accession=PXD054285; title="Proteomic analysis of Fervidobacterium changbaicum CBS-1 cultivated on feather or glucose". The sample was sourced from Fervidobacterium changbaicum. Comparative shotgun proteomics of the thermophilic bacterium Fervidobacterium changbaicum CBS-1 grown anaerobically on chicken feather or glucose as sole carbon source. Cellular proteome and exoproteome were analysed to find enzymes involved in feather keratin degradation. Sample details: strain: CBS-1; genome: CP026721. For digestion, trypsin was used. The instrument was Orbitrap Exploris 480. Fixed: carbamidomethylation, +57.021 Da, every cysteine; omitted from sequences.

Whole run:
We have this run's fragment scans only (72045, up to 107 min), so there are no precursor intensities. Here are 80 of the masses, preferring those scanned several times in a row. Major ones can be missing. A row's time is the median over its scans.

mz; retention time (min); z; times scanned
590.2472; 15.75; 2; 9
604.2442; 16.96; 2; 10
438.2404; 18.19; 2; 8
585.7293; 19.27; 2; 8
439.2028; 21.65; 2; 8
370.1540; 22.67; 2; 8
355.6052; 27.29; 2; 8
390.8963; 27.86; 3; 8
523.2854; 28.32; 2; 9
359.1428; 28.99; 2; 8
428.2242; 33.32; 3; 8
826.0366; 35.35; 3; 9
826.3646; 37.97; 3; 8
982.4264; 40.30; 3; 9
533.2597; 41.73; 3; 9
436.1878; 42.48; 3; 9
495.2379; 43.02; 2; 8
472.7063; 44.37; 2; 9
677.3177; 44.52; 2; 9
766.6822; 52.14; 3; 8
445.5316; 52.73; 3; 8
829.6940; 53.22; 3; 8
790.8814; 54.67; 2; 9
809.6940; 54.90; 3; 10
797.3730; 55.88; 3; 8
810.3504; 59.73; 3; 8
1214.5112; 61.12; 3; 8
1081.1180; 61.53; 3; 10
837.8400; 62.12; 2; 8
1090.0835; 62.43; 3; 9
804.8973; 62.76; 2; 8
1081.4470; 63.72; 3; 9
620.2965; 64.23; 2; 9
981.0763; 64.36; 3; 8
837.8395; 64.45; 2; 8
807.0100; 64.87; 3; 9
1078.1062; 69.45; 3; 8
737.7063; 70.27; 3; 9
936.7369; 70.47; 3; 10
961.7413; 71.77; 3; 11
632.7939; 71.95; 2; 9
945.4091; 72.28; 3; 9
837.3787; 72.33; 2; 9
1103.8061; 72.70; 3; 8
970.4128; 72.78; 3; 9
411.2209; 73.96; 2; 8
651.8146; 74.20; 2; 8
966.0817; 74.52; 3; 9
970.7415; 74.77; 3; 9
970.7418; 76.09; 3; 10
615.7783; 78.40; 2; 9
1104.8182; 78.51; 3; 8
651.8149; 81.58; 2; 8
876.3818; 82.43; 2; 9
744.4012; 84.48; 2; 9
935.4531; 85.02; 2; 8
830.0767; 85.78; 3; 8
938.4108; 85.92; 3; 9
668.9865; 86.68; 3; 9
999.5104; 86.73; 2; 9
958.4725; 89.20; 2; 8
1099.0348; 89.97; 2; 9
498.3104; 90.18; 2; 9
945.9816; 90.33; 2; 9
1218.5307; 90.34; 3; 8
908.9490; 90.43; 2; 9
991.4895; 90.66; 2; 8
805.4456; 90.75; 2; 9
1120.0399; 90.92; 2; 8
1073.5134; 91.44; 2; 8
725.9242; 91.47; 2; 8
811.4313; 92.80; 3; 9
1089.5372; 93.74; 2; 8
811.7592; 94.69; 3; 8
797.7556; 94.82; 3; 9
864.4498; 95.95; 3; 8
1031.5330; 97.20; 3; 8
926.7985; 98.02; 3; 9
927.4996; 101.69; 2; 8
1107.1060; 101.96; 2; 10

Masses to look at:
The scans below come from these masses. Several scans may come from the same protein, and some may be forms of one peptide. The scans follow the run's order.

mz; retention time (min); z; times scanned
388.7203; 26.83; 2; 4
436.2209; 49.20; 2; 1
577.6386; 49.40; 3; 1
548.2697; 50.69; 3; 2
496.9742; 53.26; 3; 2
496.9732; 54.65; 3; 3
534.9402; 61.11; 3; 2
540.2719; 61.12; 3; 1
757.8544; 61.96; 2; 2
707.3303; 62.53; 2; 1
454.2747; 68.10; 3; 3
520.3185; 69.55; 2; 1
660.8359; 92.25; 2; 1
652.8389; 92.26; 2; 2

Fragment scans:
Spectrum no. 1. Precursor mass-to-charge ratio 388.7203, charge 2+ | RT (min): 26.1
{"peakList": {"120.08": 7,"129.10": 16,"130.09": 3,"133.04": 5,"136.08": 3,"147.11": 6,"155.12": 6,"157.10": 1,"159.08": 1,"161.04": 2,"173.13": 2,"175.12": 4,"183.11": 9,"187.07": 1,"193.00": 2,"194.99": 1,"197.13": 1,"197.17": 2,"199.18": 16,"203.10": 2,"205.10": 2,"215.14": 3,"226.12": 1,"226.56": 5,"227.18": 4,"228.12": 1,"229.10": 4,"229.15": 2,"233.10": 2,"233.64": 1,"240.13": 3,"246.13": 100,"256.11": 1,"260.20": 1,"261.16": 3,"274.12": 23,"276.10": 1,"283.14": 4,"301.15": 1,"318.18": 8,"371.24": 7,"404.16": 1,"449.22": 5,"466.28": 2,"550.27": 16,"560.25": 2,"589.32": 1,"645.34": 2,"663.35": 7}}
Candidate sequences:
1. ILTMGNK - near certain
Fragment ions:
a2: 199.18
y5: 550.27
y1-H2O: 129.10
y3: 318.18
y6: 663.35
y1: 147.11
y4: 449.22
b2: 227.18
y2: 261.16
y1-NH3: 130.09
y6-H2O: 645.34
TMGN internal: 404.16
y3-NH3: 301.15

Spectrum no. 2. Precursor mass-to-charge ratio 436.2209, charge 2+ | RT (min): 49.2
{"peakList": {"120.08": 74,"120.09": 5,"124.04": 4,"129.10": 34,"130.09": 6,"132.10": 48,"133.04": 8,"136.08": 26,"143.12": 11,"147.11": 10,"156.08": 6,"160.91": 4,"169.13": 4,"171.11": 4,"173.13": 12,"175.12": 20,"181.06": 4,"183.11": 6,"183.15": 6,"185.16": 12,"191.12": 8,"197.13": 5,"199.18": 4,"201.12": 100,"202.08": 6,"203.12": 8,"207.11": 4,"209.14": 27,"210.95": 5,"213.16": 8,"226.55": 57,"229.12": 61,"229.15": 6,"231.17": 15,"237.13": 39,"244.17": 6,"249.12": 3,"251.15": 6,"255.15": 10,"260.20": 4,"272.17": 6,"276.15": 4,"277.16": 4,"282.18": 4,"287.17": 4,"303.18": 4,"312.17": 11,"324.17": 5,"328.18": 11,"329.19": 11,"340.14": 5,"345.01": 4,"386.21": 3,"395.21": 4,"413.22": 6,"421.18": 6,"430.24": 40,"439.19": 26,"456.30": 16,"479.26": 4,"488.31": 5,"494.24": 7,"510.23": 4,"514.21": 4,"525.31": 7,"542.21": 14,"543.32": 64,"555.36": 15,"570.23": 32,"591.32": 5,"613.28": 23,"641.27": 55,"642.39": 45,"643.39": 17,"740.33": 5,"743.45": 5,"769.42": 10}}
Candidate sequences:
1. HVSDMAVL - near certain
Fragment ions:
b6: 641.27
y1: 132.10
b2: 237.13
b5: 570.23
a2: 209.14
b4: 439.19
a6: 613.28
y2: 231.17
y2-H2O: 213.16
b4-H2O: 421.18
b3: 324.17

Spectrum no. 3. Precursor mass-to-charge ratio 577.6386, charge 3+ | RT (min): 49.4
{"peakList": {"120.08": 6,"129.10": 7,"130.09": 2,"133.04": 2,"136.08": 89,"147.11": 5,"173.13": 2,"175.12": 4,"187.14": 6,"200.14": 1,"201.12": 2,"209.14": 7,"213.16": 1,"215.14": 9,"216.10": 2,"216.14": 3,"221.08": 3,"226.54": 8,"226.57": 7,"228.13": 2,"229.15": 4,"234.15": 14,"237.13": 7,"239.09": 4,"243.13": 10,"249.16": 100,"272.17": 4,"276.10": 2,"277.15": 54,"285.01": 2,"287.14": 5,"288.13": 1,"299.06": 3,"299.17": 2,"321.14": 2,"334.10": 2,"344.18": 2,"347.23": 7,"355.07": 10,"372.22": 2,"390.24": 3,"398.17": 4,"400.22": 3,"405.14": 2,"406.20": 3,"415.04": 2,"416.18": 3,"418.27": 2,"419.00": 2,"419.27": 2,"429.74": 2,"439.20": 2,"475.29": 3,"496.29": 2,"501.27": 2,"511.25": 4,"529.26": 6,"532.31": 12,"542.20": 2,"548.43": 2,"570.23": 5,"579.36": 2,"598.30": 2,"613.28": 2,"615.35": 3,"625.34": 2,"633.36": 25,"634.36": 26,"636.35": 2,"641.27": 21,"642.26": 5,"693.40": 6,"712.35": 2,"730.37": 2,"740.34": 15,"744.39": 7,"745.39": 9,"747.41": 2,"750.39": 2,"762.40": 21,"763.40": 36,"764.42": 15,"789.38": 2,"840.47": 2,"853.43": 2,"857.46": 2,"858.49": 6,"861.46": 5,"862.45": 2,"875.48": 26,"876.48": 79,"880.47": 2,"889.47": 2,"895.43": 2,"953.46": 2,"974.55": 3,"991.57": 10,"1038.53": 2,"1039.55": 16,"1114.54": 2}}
Compared with scan 2, this peptide measures about 859.47 Da heavier. The peaks in common include scan 2's b2, b4, b5 and b6. Moved by the same mass: scan 2's y1 to 991.57 (y8 here).
Candidate sequences:
1. HVSDMAVLNANYLRK - near certain
Fragment ions:
Y immonium: 136.08
b6: 641.27
b7: 740.34
y8: 991.57
a2: 209.14
b2: 237.13
y1-H2O: 129.10
y5: 693.40
y1: 147.11
b5: 570.23
y7-NH3: 861.46
y8-NH3: 974.55
y1-NH3: 130.09
y8^2: 496.29
a6: 613.28
y6-NH3: 747.41
y4: 579.36
b4: 439.20
b6^2: 321.14
SDM internal: 334.10
b8: 853.43
LNA internal: 299.17
SDMA internal: 405.14
y3-NH3^2: 200.14
Apparently also in the isolation window: LYLETGGAISK/2 at m/z 576.32, with y2 234.15, b2 277.15, y3 347.23, b3 390.24, y4 418.27, y5 475.29, y6 532.31, y7 633.36, y8 762.40, y9 875.48

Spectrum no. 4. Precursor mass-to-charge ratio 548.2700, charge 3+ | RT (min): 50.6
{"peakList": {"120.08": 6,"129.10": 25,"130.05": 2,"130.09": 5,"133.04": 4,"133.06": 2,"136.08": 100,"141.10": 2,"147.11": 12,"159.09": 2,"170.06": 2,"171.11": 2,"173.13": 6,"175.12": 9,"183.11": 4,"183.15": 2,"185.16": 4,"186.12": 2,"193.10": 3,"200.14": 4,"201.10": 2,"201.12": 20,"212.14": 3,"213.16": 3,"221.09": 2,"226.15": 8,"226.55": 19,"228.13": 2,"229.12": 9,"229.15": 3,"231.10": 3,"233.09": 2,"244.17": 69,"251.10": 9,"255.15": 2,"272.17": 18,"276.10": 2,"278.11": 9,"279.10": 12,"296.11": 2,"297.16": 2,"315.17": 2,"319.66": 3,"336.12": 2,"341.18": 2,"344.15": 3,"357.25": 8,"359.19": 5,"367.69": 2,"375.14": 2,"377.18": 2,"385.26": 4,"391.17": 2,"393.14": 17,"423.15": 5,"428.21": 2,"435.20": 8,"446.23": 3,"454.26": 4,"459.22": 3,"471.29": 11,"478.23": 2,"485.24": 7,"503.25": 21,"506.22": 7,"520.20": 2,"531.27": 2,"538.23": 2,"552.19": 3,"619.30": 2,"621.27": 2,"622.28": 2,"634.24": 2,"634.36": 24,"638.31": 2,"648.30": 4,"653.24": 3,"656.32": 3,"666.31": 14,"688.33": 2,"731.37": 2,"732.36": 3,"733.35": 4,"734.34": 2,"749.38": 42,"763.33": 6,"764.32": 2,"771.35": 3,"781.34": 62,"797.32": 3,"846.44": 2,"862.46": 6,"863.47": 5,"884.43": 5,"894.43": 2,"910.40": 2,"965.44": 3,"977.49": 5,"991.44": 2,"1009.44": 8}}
Candidate sequences:
1. KTESGYDLDYNLPK - near certain
Fragment ions:
Y immonium: 136.08
y2: 244.17
b7: 781.34
y6: 749.38
y1-H2O: 129.10
y5: 634.36
b5: 503.25
DL-CO internal: 201.12
DYN internal: 393.14
b6: 666.31
y1: 147.11
YD internal: 279.10
y4: 471.29
YN internal: 278.11
YD-CO internal: 251.10
DL internal: 229.12
y2-H2O: 226.15
y3: 357.25
b9: 1009.44
b5-H2O: 485.24
LDYN internal: 506.22
b7-H2O: 763.33
SGYD internal: 423.15
y1-NH3: 130.09
b3: 359.19
y8: 977.49
b6-H2O: 648.30
NL-CO internal: 200.14
y4-NH3: 454.26
GY-CO internal: 193.10
b4: 446.23
y6-NH3: 732.36
b2-H2O: 212.14
TE internal: 231.10
DLD internal: 344.15
y6-H2O: 731.37
NL internal: 228.13
b8: 894.43
GYD internal: 336.12
b3-H2O: 341.18
b4-H2O: 428.21
GY internal: 221.09
b9-H2O: 991.44

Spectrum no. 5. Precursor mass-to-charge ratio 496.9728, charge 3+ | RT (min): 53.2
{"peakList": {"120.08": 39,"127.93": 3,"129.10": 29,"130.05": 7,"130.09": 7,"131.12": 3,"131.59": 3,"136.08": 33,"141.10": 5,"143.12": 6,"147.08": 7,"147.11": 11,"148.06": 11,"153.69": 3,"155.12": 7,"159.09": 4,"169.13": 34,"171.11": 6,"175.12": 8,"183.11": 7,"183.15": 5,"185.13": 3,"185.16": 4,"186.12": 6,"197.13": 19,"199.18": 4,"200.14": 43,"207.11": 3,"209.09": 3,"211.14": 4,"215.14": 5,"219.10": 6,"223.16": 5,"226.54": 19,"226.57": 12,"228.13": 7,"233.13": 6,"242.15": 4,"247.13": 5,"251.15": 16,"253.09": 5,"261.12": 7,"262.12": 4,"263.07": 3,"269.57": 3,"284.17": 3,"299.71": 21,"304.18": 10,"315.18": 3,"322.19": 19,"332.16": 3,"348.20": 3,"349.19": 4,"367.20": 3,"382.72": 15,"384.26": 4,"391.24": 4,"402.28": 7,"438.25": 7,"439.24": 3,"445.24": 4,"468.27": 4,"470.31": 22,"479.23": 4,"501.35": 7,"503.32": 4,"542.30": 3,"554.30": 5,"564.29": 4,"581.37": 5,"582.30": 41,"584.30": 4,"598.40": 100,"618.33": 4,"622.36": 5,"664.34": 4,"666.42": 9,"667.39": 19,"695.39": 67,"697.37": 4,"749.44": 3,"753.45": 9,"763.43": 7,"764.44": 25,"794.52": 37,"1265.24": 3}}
Candidate sequences:
1. HLAPYLPVPVVRK - near certain
Fragment ions:
y5: 598.40
b6: 695.39
b5: 582.30
y7: 794.52
PV-CO internal: 169.13
Y immonium: 136.08
y1-H2O: 129.10
y5^2: 299.71
b3: 322.19
PV internal: 197.13
a6: 667.39
b2: 251.15
y1: 147.11
b3-H2O: 304.18
y3: 402.28
PY internal: 261.12
y4: 501.35
y1-NH3: 130.09
PY-CO internal: 233.13
y5-NH3: 581.37
a2: 223.16
a5: 554.30
LP-CO internal: 183.15
b5-H2O: 564.29
LAPY internal: 445.24
LP internal: 211.14
b6^2: 348.20
APY internal: 332.16
LA internal: 185.13

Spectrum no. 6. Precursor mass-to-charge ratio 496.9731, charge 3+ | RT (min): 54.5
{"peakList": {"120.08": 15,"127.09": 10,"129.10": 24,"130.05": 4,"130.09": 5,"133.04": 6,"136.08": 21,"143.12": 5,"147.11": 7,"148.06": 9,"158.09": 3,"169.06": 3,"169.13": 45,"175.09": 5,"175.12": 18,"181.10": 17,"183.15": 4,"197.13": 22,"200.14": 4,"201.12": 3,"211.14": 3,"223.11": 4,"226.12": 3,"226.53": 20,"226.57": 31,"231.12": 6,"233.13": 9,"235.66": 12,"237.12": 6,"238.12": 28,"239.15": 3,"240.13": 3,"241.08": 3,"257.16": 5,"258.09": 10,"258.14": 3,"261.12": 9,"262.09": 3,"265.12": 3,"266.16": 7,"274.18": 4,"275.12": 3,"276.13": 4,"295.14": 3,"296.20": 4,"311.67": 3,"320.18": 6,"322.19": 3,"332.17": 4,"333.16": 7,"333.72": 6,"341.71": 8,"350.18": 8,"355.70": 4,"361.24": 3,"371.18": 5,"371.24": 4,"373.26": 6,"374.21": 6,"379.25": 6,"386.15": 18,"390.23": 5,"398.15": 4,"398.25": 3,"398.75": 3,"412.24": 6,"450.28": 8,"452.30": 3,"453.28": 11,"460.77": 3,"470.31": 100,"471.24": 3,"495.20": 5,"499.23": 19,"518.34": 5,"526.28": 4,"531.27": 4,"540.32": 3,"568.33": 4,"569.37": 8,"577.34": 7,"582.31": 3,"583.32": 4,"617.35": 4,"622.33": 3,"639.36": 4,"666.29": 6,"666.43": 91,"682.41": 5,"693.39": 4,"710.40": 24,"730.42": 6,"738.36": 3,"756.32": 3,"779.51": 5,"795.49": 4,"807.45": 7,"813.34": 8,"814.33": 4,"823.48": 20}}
Candidate sequences:
1. KHLAPYLPVPVVR - near certain
Fragment ions:
y4: 470.31
y6: 666.43
b6: 710.40
Y immonium: 136.08
b7: 823.48
y1: 175.12
y4^2: 235.66
y4-NH3: 453.28
y5: 569.37
b4: 450.28
b2: 266.16
b7^2: 412.24
PYL internal: 374.21
y3: 373.26
b3: 379.25
y6^2: 333.72
a6: 682.41
y7: 779.51
y2-NH3: 257.16
y2: 274.18
VPV internal: 296.20
b6^2: 355.70
b8^2: 460.77
y1-NH3: 158.09
y4-H2O: 452.30

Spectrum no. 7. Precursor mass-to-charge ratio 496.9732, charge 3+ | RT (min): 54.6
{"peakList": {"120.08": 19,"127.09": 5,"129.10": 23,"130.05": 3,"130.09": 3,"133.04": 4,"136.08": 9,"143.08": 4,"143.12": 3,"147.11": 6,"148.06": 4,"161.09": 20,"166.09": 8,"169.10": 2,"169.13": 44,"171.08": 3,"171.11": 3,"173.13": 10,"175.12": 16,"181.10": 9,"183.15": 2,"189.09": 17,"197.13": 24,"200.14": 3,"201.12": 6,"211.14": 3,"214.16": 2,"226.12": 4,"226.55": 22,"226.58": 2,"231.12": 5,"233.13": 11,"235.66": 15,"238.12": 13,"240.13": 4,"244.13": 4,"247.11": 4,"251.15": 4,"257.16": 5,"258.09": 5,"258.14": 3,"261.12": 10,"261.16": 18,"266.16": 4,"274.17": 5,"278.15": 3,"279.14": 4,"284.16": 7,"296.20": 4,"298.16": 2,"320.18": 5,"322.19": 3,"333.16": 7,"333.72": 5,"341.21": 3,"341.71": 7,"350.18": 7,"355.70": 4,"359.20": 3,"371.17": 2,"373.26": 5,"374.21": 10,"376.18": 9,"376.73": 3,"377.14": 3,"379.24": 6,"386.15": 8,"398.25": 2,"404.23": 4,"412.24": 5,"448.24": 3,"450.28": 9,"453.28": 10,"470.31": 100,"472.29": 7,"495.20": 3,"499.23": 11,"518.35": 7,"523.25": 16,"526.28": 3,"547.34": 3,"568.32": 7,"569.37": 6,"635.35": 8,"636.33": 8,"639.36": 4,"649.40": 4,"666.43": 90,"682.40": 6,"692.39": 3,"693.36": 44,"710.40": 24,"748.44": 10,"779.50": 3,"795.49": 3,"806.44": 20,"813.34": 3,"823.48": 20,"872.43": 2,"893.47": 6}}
The same precursor as scan 6 and at about the same time. The peaks in common include scan 6's b7^2, y1, y3, y4, y4^2, y5, y6 and y6^2.
Candidate sequences:
1. KHLAPYLPVPVVR - near certain
Fragment ions:
y4: 470.31
y6: 666.43
b6: 710.40
b7: 823.48
y1: 175.12
y4^2: 235.66
y4-NH3: 453.28
PYL internal: 374.21
b4: 450.28
Y immonium: 136.08
y5: 569.37
b3: 379.24
a6: 682.40
b7^2: 412.24
b5^2: 274.17
y2-NH3: 257.16
y6^2: 333.72
y3: 373.26
VPV internal: 296.20
b2: 266.16
b6^2: 355.70
y6-NH3: 649.40
HLA internal: 322.19
b6-H2O: 692.39
b5: 547.34
Apparently also in the isolation window: TSIGIFDNK/2 at m/z 497.76, with y1 147.11, b2 189.09, y2 261.16, b4 359.20, y3 376.18, y4 523.25, y5 636.33, y6 693.36, y7 806.44, y8 893.47

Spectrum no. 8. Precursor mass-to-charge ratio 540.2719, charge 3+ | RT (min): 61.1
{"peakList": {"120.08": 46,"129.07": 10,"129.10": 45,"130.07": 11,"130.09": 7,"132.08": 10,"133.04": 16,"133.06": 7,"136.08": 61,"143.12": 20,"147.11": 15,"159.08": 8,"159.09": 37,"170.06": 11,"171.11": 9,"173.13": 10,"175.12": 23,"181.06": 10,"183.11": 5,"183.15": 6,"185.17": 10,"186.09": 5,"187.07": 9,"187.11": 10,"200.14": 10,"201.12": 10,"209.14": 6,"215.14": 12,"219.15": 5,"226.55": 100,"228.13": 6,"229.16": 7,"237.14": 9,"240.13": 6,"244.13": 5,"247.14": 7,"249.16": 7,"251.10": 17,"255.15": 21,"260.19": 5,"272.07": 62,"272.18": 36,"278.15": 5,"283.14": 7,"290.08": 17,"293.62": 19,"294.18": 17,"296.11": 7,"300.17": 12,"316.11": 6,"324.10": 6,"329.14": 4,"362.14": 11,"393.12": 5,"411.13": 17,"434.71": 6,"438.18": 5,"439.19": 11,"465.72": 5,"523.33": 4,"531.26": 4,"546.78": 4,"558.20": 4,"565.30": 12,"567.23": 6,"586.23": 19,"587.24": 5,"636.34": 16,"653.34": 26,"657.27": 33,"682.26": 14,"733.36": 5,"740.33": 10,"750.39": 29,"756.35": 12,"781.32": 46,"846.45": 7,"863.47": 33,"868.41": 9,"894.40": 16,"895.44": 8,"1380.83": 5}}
Candidate sequences:
1. HVSDM[+15.9949]AVLNANYLR - near certain
Fragment ions:
Y immonium: 136.08
b6: 657.27
y7: 863.47
y6: 750.39
y1: 175.12
b5: 586.23
b5^2: 293.62
y5: 636.34
y4: 565.30
b7: 756.35
b4: 439.19
b2: 237.14
y7-NH3: 846.45
a2: 209.14
y6-NH3: 733.36
b6^2: 329.14
Apparently also in the isolation window: WLVDECMK/2 at m/z 540.75, with y1 147.11, y2 278.15, b2 300.17, y3 438.18, y4 567.23, y5 682.26, y6 781.32, y7 894.40

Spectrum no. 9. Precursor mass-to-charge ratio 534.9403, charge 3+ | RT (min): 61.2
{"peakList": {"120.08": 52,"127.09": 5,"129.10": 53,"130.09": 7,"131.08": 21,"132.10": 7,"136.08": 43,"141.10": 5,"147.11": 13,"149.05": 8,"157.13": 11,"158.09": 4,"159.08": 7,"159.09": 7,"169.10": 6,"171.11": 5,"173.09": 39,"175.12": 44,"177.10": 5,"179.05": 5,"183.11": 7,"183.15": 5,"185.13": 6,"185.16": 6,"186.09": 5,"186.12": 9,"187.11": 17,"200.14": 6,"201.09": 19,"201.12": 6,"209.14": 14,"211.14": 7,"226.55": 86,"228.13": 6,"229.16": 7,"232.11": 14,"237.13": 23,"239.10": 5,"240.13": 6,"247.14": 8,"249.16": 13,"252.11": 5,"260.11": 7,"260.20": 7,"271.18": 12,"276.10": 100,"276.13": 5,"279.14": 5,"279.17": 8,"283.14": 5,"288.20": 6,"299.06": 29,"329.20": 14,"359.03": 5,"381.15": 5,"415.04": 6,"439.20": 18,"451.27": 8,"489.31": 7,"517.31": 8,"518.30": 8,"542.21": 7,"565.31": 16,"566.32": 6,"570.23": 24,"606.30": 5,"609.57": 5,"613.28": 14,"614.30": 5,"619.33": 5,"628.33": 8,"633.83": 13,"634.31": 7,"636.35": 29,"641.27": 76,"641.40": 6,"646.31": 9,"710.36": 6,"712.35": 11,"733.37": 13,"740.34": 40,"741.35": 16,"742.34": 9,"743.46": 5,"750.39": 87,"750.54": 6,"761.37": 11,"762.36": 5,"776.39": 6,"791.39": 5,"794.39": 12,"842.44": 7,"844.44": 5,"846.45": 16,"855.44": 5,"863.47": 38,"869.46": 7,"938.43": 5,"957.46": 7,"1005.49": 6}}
Against scan 8, the neutral mass is about 15.99 Da lighter. Recurring here: that scan's b2, b4, y1, y4, y5, y6 and y7. Shifted by that mass: scan 8's b5 to 570.23, b6 to 641.27, b7 to 740.34.
Candidate sequences:
1. HVSDMAVLNANYLR - near certain
Fragment ions:
y6: 750.39
b6: 641.27
y1: 175.12
Y immonium: 136.08
b7: 740.34
y7: 863.47
y5: 636.35
b5: 570.23
b2: 237.13
b4: 439.20
y4: 565.31
y7-NH3: 846.45
a6: 613.28
a2: 209.14
y13^2: 733.37
y2-NH3: 271.18
y3: 451.27
y2: 288.20
y5-NH3: 619.33
y1-NH3: 158.09

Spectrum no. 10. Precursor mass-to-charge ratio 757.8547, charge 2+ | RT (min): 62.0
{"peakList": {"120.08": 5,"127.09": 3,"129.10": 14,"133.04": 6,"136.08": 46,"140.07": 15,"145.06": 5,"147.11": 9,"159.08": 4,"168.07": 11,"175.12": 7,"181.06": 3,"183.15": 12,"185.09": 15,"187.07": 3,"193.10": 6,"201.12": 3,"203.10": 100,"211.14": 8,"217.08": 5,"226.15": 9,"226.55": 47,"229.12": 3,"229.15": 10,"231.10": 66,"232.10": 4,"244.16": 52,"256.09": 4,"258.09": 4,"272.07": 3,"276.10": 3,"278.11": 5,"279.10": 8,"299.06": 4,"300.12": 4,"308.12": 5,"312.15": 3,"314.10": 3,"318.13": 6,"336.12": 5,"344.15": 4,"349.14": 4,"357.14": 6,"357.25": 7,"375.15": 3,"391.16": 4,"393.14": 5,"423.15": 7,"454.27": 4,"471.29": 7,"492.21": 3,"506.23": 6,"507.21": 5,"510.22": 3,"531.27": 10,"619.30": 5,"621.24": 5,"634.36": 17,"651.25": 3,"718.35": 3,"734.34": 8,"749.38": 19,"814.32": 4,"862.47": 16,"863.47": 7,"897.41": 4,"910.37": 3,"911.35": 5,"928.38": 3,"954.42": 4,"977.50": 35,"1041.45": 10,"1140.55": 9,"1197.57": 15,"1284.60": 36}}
Against scan 4, the neutral mass is about 128.09 Da lighter. The peaks in common include that scan's y1, y2, y3, y4, y5, y6 and y8. Shifted by that mass: scan 4's b3 to 231.10 (b2 here), b4 to 318.13 (b3 here), b5 to 375.15 (b4 here).
Candidate sequences:
1. TESGYDLDYNLPK - near certain
Fragment ions:
a2: 203.10
b2: 231.10
y2: 244.16
Y immonium: 136.08
y11: 1284.60
y8: 977.50
y6: 749.38
y5: 634.36
y7: 862.47
y10: 1197.57
y1-H2O: 129.10
LP-CO internal: 183.15
y2-H2O: 226.15
y9: 1140.55
y1: 147.11
YD internal: 279.10
LP internal: 211.14
SGYD internal: 423.15
y4: 471.29
y3: 357.25
LDYN internal: 506.23
b3: 318.13
b4-H2O: 357.14
ES internal: 217.08
YN internal: 278.11
DYN internal: 393.14
GYD internal: 336.12
SGY internal: 308.12
SG internal: 145.06
YDLD internal: 507.21
b3-H2O: 300.12
y4-NH3: 454.27
b4: 375.15
DL-CO internal: 201.12
DL internal: 229.12

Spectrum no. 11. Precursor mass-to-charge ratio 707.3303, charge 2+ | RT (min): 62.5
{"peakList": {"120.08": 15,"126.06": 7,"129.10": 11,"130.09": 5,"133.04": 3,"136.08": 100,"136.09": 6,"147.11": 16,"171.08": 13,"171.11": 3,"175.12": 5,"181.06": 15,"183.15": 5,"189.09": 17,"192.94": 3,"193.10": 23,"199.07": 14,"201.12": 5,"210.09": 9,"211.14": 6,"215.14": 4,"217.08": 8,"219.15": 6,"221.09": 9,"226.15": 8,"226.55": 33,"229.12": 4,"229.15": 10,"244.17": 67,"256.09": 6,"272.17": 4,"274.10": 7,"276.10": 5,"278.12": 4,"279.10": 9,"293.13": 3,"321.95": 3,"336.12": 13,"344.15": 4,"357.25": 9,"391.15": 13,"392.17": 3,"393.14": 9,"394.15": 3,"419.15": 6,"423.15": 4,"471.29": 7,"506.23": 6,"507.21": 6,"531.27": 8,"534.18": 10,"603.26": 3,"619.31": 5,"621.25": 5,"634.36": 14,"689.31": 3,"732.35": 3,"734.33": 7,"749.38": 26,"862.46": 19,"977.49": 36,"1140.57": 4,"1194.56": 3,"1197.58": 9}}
Against scan 10, this peptide measures about 101.05 Da lighter. Recurring here: that scan's y3, y4, y5, y6, y7, y8, y9 and y10. Shifted by that mass: that scan's b3 to 217.08 (b2 here), b4 to 274.10 (b3 here).
Candidate sequences:
1. ESGYDLDYNLPK - near certain
Fragment ions:
Y immonium: 136.08
y2: 244.17
y8: 977.49
y6: 749.38
GY-CO internal: 193.10
y7: 862.46
a2: 189.09
y1: 147.11
y5: 634.36
b2-H2O: 199.07
GYD internal: 336.12
y1-H2O: 129.10
b5-H2O: 534.18
y3: 357.25
y10: 1197.58
YD internal: 279.10
GY internal: 221.09
DYN internal: 393.14
b2: 217.08
y2-H2O: 226.15
y4: 471.29
b3: 274.10
LDYN internal: 506.23
YDLD internal: 507.21
b3-H2O: 256.09
b4-H2O: 419.15
LP internal: 211.14
y1-NH3: 130.09
DL-CO internal: 201.12
LP-CO internal: 183.15
YN internal: 278.12
y9: 1140.57
SGYD internal: 423.15
DLD internal: 344.15
DL internal: 229.12
y6-NH3: 732.35

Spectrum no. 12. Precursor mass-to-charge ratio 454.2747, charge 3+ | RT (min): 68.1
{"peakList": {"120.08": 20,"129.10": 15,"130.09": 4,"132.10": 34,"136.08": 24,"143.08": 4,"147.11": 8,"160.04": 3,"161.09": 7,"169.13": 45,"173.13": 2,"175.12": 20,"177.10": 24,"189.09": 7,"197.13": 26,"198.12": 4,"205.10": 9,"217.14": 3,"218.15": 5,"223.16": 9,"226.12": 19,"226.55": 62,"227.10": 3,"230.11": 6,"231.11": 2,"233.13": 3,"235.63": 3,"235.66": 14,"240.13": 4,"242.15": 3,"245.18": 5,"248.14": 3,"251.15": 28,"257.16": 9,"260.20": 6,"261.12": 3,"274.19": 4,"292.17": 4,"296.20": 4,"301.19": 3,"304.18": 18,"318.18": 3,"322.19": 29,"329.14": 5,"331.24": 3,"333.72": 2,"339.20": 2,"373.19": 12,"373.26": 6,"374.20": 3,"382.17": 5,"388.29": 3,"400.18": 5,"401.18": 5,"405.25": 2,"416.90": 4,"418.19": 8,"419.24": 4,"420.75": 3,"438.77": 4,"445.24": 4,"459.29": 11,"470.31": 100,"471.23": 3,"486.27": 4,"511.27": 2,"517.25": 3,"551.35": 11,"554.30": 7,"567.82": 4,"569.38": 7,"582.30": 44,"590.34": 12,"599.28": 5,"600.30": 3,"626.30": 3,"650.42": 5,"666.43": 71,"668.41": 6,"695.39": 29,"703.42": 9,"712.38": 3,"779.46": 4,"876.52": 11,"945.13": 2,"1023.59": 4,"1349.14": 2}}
Compared with scan 5, this peptide measures about 128.09 Da lighter. The peaks in common include that scan's b2, b3, b5 and b6. Moved by the same mass, divided by the ion's charge: that scan's y3 to 274.19 (y2 here), y4 to 373.26 (y3 here), y5 to 470.31 (y4 here), y5^2 to 235.66 (y4^2 here), y7 to 666.43 (y6 here).
Candidate sequences:
1. HLAPYLPVPVVR - near certain
Fragment ions:
y4: 470.31
y6: 666.43
PV-CO internal: 169.13
b5: 582.30
b3: 322.19
b6: 695.39
b2: 251.15
PV internal: 197.13
Y immonium: 136.08
y1: 175.12
b3-H2O: 304.18
y4^2: 235.66
a2: 223.16
y2-NH3: 257.16
a5: 554.30
y5: 569.38
y3: 373.26
LAPY internal: 445.24
VPV internal: 296.20
y2: 274.19
b4: 419.24
PY internal: 261.12
PY-CO internal: 233.13
y6^2: 333.72
Apparently also in the isolation window: LPQFPEVYKLK/3 at m/z 454.60, with y1 147.11, y2 260.20, b3 339.20, y3 388.29, b4 486.27, y4 551.35, y5 650.42, y6 779.46, y7 876.52, y8 1023.59

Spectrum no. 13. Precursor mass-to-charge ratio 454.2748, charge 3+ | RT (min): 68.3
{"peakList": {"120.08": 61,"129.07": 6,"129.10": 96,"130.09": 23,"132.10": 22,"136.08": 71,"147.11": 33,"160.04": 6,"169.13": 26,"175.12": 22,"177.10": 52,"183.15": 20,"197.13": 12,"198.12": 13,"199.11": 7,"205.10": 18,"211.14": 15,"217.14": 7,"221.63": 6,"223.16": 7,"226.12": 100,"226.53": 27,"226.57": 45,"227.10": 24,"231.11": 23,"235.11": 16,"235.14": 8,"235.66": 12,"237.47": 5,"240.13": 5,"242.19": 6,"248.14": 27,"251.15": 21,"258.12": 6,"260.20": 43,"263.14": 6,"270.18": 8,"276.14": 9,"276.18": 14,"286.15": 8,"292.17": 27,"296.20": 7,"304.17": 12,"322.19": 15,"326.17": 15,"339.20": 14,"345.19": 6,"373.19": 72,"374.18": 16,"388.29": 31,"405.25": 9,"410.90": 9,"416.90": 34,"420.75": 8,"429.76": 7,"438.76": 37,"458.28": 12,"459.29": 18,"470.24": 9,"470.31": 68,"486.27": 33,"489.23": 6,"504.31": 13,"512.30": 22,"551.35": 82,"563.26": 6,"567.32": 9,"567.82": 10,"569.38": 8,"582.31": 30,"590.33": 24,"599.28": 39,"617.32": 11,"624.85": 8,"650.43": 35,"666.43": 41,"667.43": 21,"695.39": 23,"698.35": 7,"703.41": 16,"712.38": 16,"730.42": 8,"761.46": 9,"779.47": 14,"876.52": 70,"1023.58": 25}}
The same precursor as scan 12 and at about the same time. The peaks in common include that scan's b3, b5, b6, y1, y4, y4^2, y5 and y6.
Candidate sequences:
1. HLAPYLPVPVVR - near certain
Fragment ions:
Y immonium: 136.08
y4: 470.31
y6: 666.43
b5: 582.31
b6: 695.39
y1: 175.12
b2: 251.15
b3: 322.19
y4^2: 235.66
y5: 569.38
a2: 223.16
Apparently also in the isolation window: LPQFPEVYKLK/3 at m/z 454.60, with y1 147.11, b2 211.14, y2 260.20, b3 339.20, y3 388.29, b4 486.27, y4 551.35, y5 650.43, y6 779.47, y7 876.52, y8 1023.58

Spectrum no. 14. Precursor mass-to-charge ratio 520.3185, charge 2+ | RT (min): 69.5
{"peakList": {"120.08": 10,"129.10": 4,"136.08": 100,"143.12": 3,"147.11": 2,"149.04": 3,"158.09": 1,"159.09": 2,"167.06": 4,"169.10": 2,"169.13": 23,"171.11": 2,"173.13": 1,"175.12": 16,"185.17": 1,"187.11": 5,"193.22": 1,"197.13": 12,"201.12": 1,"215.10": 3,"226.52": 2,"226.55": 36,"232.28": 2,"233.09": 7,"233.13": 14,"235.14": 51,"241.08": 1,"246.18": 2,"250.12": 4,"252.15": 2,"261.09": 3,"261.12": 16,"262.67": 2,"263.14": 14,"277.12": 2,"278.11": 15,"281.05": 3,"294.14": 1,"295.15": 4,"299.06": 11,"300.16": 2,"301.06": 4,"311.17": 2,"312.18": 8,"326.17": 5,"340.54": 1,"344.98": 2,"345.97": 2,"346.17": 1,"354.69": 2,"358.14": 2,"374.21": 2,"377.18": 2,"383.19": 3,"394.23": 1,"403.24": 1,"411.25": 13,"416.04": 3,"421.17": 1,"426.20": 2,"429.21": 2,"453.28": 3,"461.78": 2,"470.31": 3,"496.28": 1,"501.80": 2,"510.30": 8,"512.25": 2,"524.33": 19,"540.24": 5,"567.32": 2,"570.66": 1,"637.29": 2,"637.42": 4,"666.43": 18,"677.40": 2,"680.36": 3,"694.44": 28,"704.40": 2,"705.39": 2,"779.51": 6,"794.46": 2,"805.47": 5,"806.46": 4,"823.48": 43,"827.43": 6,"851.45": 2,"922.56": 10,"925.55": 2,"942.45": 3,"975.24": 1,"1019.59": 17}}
Candidate sequences:
1. PYLPVPVVR - long shot
Fragment ions:
Y immonium: 136.08
y6: 666.43
b2: 261.12
y1: 175.12
a2: 233.13
y7: 779.51
y4: 470.31
y4-NH3: 453.28
y8-NH3: 925.55
b3: 374.21
y1-NH3: 158.09

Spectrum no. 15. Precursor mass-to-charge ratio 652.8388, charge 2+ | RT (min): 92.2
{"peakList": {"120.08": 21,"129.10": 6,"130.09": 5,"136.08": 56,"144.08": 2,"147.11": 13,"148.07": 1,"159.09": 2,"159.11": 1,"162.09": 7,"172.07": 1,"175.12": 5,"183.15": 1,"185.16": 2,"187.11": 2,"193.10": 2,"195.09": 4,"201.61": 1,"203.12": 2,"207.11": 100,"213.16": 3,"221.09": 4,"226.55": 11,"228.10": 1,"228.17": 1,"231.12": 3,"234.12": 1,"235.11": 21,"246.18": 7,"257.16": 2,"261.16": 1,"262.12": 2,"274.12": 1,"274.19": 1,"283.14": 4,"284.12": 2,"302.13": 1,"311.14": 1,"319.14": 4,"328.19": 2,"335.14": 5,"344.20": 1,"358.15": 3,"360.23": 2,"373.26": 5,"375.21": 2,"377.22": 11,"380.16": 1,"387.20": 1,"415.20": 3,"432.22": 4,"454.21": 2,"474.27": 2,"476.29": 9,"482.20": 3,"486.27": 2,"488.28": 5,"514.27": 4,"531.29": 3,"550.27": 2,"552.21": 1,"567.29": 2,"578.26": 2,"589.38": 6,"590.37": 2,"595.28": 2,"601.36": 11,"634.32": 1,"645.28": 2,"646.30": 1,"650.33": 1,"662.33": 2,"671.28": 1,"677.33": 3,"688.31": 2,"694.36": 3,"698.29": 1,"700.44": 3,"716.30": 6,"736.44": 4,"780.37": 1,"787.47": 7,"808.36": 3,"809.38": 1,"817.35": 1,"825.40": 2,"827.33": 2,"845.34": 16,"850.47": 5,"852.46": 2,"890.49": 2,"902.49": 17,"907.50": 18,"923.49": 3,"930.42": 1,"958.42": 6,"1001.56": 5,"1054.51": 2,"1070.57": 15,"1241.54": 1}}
Candidate sequences:
1. SFYGNFLVMVK - near certain
Fragment ions:
a2: 207.11
Y immonium: 136.08
F immonium: 120.08
b2: 235.11
y8: 907.50
y9: 1070.57
y1: 147.11
y3: 377.22
y4: 476.29
y2: 246.18
y1-H2O: 129.10
b6: 716.30
y5: 589.38
YGN internal: 335.14
y1-NH3: 130.09
YG internal: 221.09
GNF internal: 319.14
GNFL internal: 432.22
y6: 736.44
FY-CO internal: 283.14
VM internal: 231.12
FYGN internal: 482.20
LV internal: 213.16
NF internal: 262.12
NFLV internal: 474.27
FLV internal: 360.23
LV-CO internal: 185.16
VM-CO internal: 203.12
YG-CO internal: 193.10
y8-NH3: 890.49
a6: 688.31
GN internal: 172.07
FY internal: 311.14
b6-H2O: 698.29
b3-H2O: 380.16
b5-NH3: 552.21
NF-CO internal: 234.12
LVM internal: 344.20
FL internal: 261.16
y2-H2O: 228.17

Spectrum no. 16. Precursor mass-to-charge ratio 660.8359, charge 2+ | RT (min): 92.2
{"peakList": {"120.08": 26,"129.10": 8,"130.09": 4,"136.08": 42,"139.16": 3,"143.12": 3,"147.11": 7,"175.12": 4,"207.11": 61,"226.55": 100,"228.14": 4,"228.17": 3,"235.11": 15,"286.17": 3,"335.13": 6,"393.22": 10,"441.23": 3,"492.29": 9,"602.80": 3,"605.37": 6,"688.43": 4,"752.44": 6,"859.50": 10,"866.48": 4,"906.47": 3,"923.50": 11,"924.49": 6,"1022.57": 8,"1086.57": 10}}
Against scan 15, this peptide measures about 15.99 Da heavier. Shared peaks include that scan's b2 and y1. Moved by the same mass: that scan's y3 to 393.22, y4 to 492.29, y5 to 605.37, y6 to 752.44, y8 to 923.50.
Candidate sequences:
1. SFYGNFLVM[+15.9949]VK - near certain
Fragment ions:
a2: 207.11
Y immonium: 136.08
F immonium: 120.08
b2: 235.11
y8: 923.50
y3: 393.22
y8-CH4SO: 859.50
y9: 1086.57
y4: 492.29
y1-H2O: 129.10
y9-CH4SO: 1022.57
y1: 147.11
YGN internal: 335.13
y6: 752.44
y5: 605.37
y7: 866.48
y6-CH4SO: 688.43
y1-NH3: 130.09
y8-NH3: 906.47
y2-H2O: 228.17

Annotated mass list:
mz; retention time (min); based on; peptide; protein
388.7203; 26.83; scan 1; ILTMGNK; gcvPB
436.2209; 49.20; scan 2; HVSDMAVL; gcvPB
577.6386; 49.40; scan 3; HVSDMAVLNANYLRK; gcvPB
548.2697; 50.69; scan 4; KTESGYDLDYNLPK; gcvPB
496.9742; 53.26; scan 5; HLAPYLPVPVVRK; gcvPB
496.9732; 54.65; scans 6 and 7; KHLAPYLPVPVVR; gcvPB
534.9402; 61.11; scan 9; HVSDMAVLNANYLR; gcvPB
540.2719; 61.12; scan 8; HVSDM[+15.9949]AVLNANYLR; gcvPB
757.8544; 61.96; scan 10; TESGYDLDYNLPK; gcvPB
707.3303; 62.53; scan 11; ESGYDLDYNLPK; gcvPB
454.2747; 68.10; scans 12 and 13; HLAPYLPVPVVR; gcvPB
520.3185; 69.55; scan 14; PYLPVPVVR (only a guess); gcvPB, if the peptide is right
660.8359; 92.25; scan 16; SFYGNFLVM[+15.9949]VK; gcvPB
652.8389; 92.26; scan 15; SFYGNFLVMVK; gcvPB

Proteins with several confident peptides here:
- Scans 1, 2, 3, 4, 5, 6, 7, 8, 9, 10, 11, 12, 13, 15 and 16: 11 peptides of Probable glycine dehydrogenase (decarboxylating) subunit 2 (gcvPB, A0ABX5QRC0). These scans cover residues 284-310, 317-327, 332-338 and 342-356 of its 477 residues. Scan 14 may belong here too.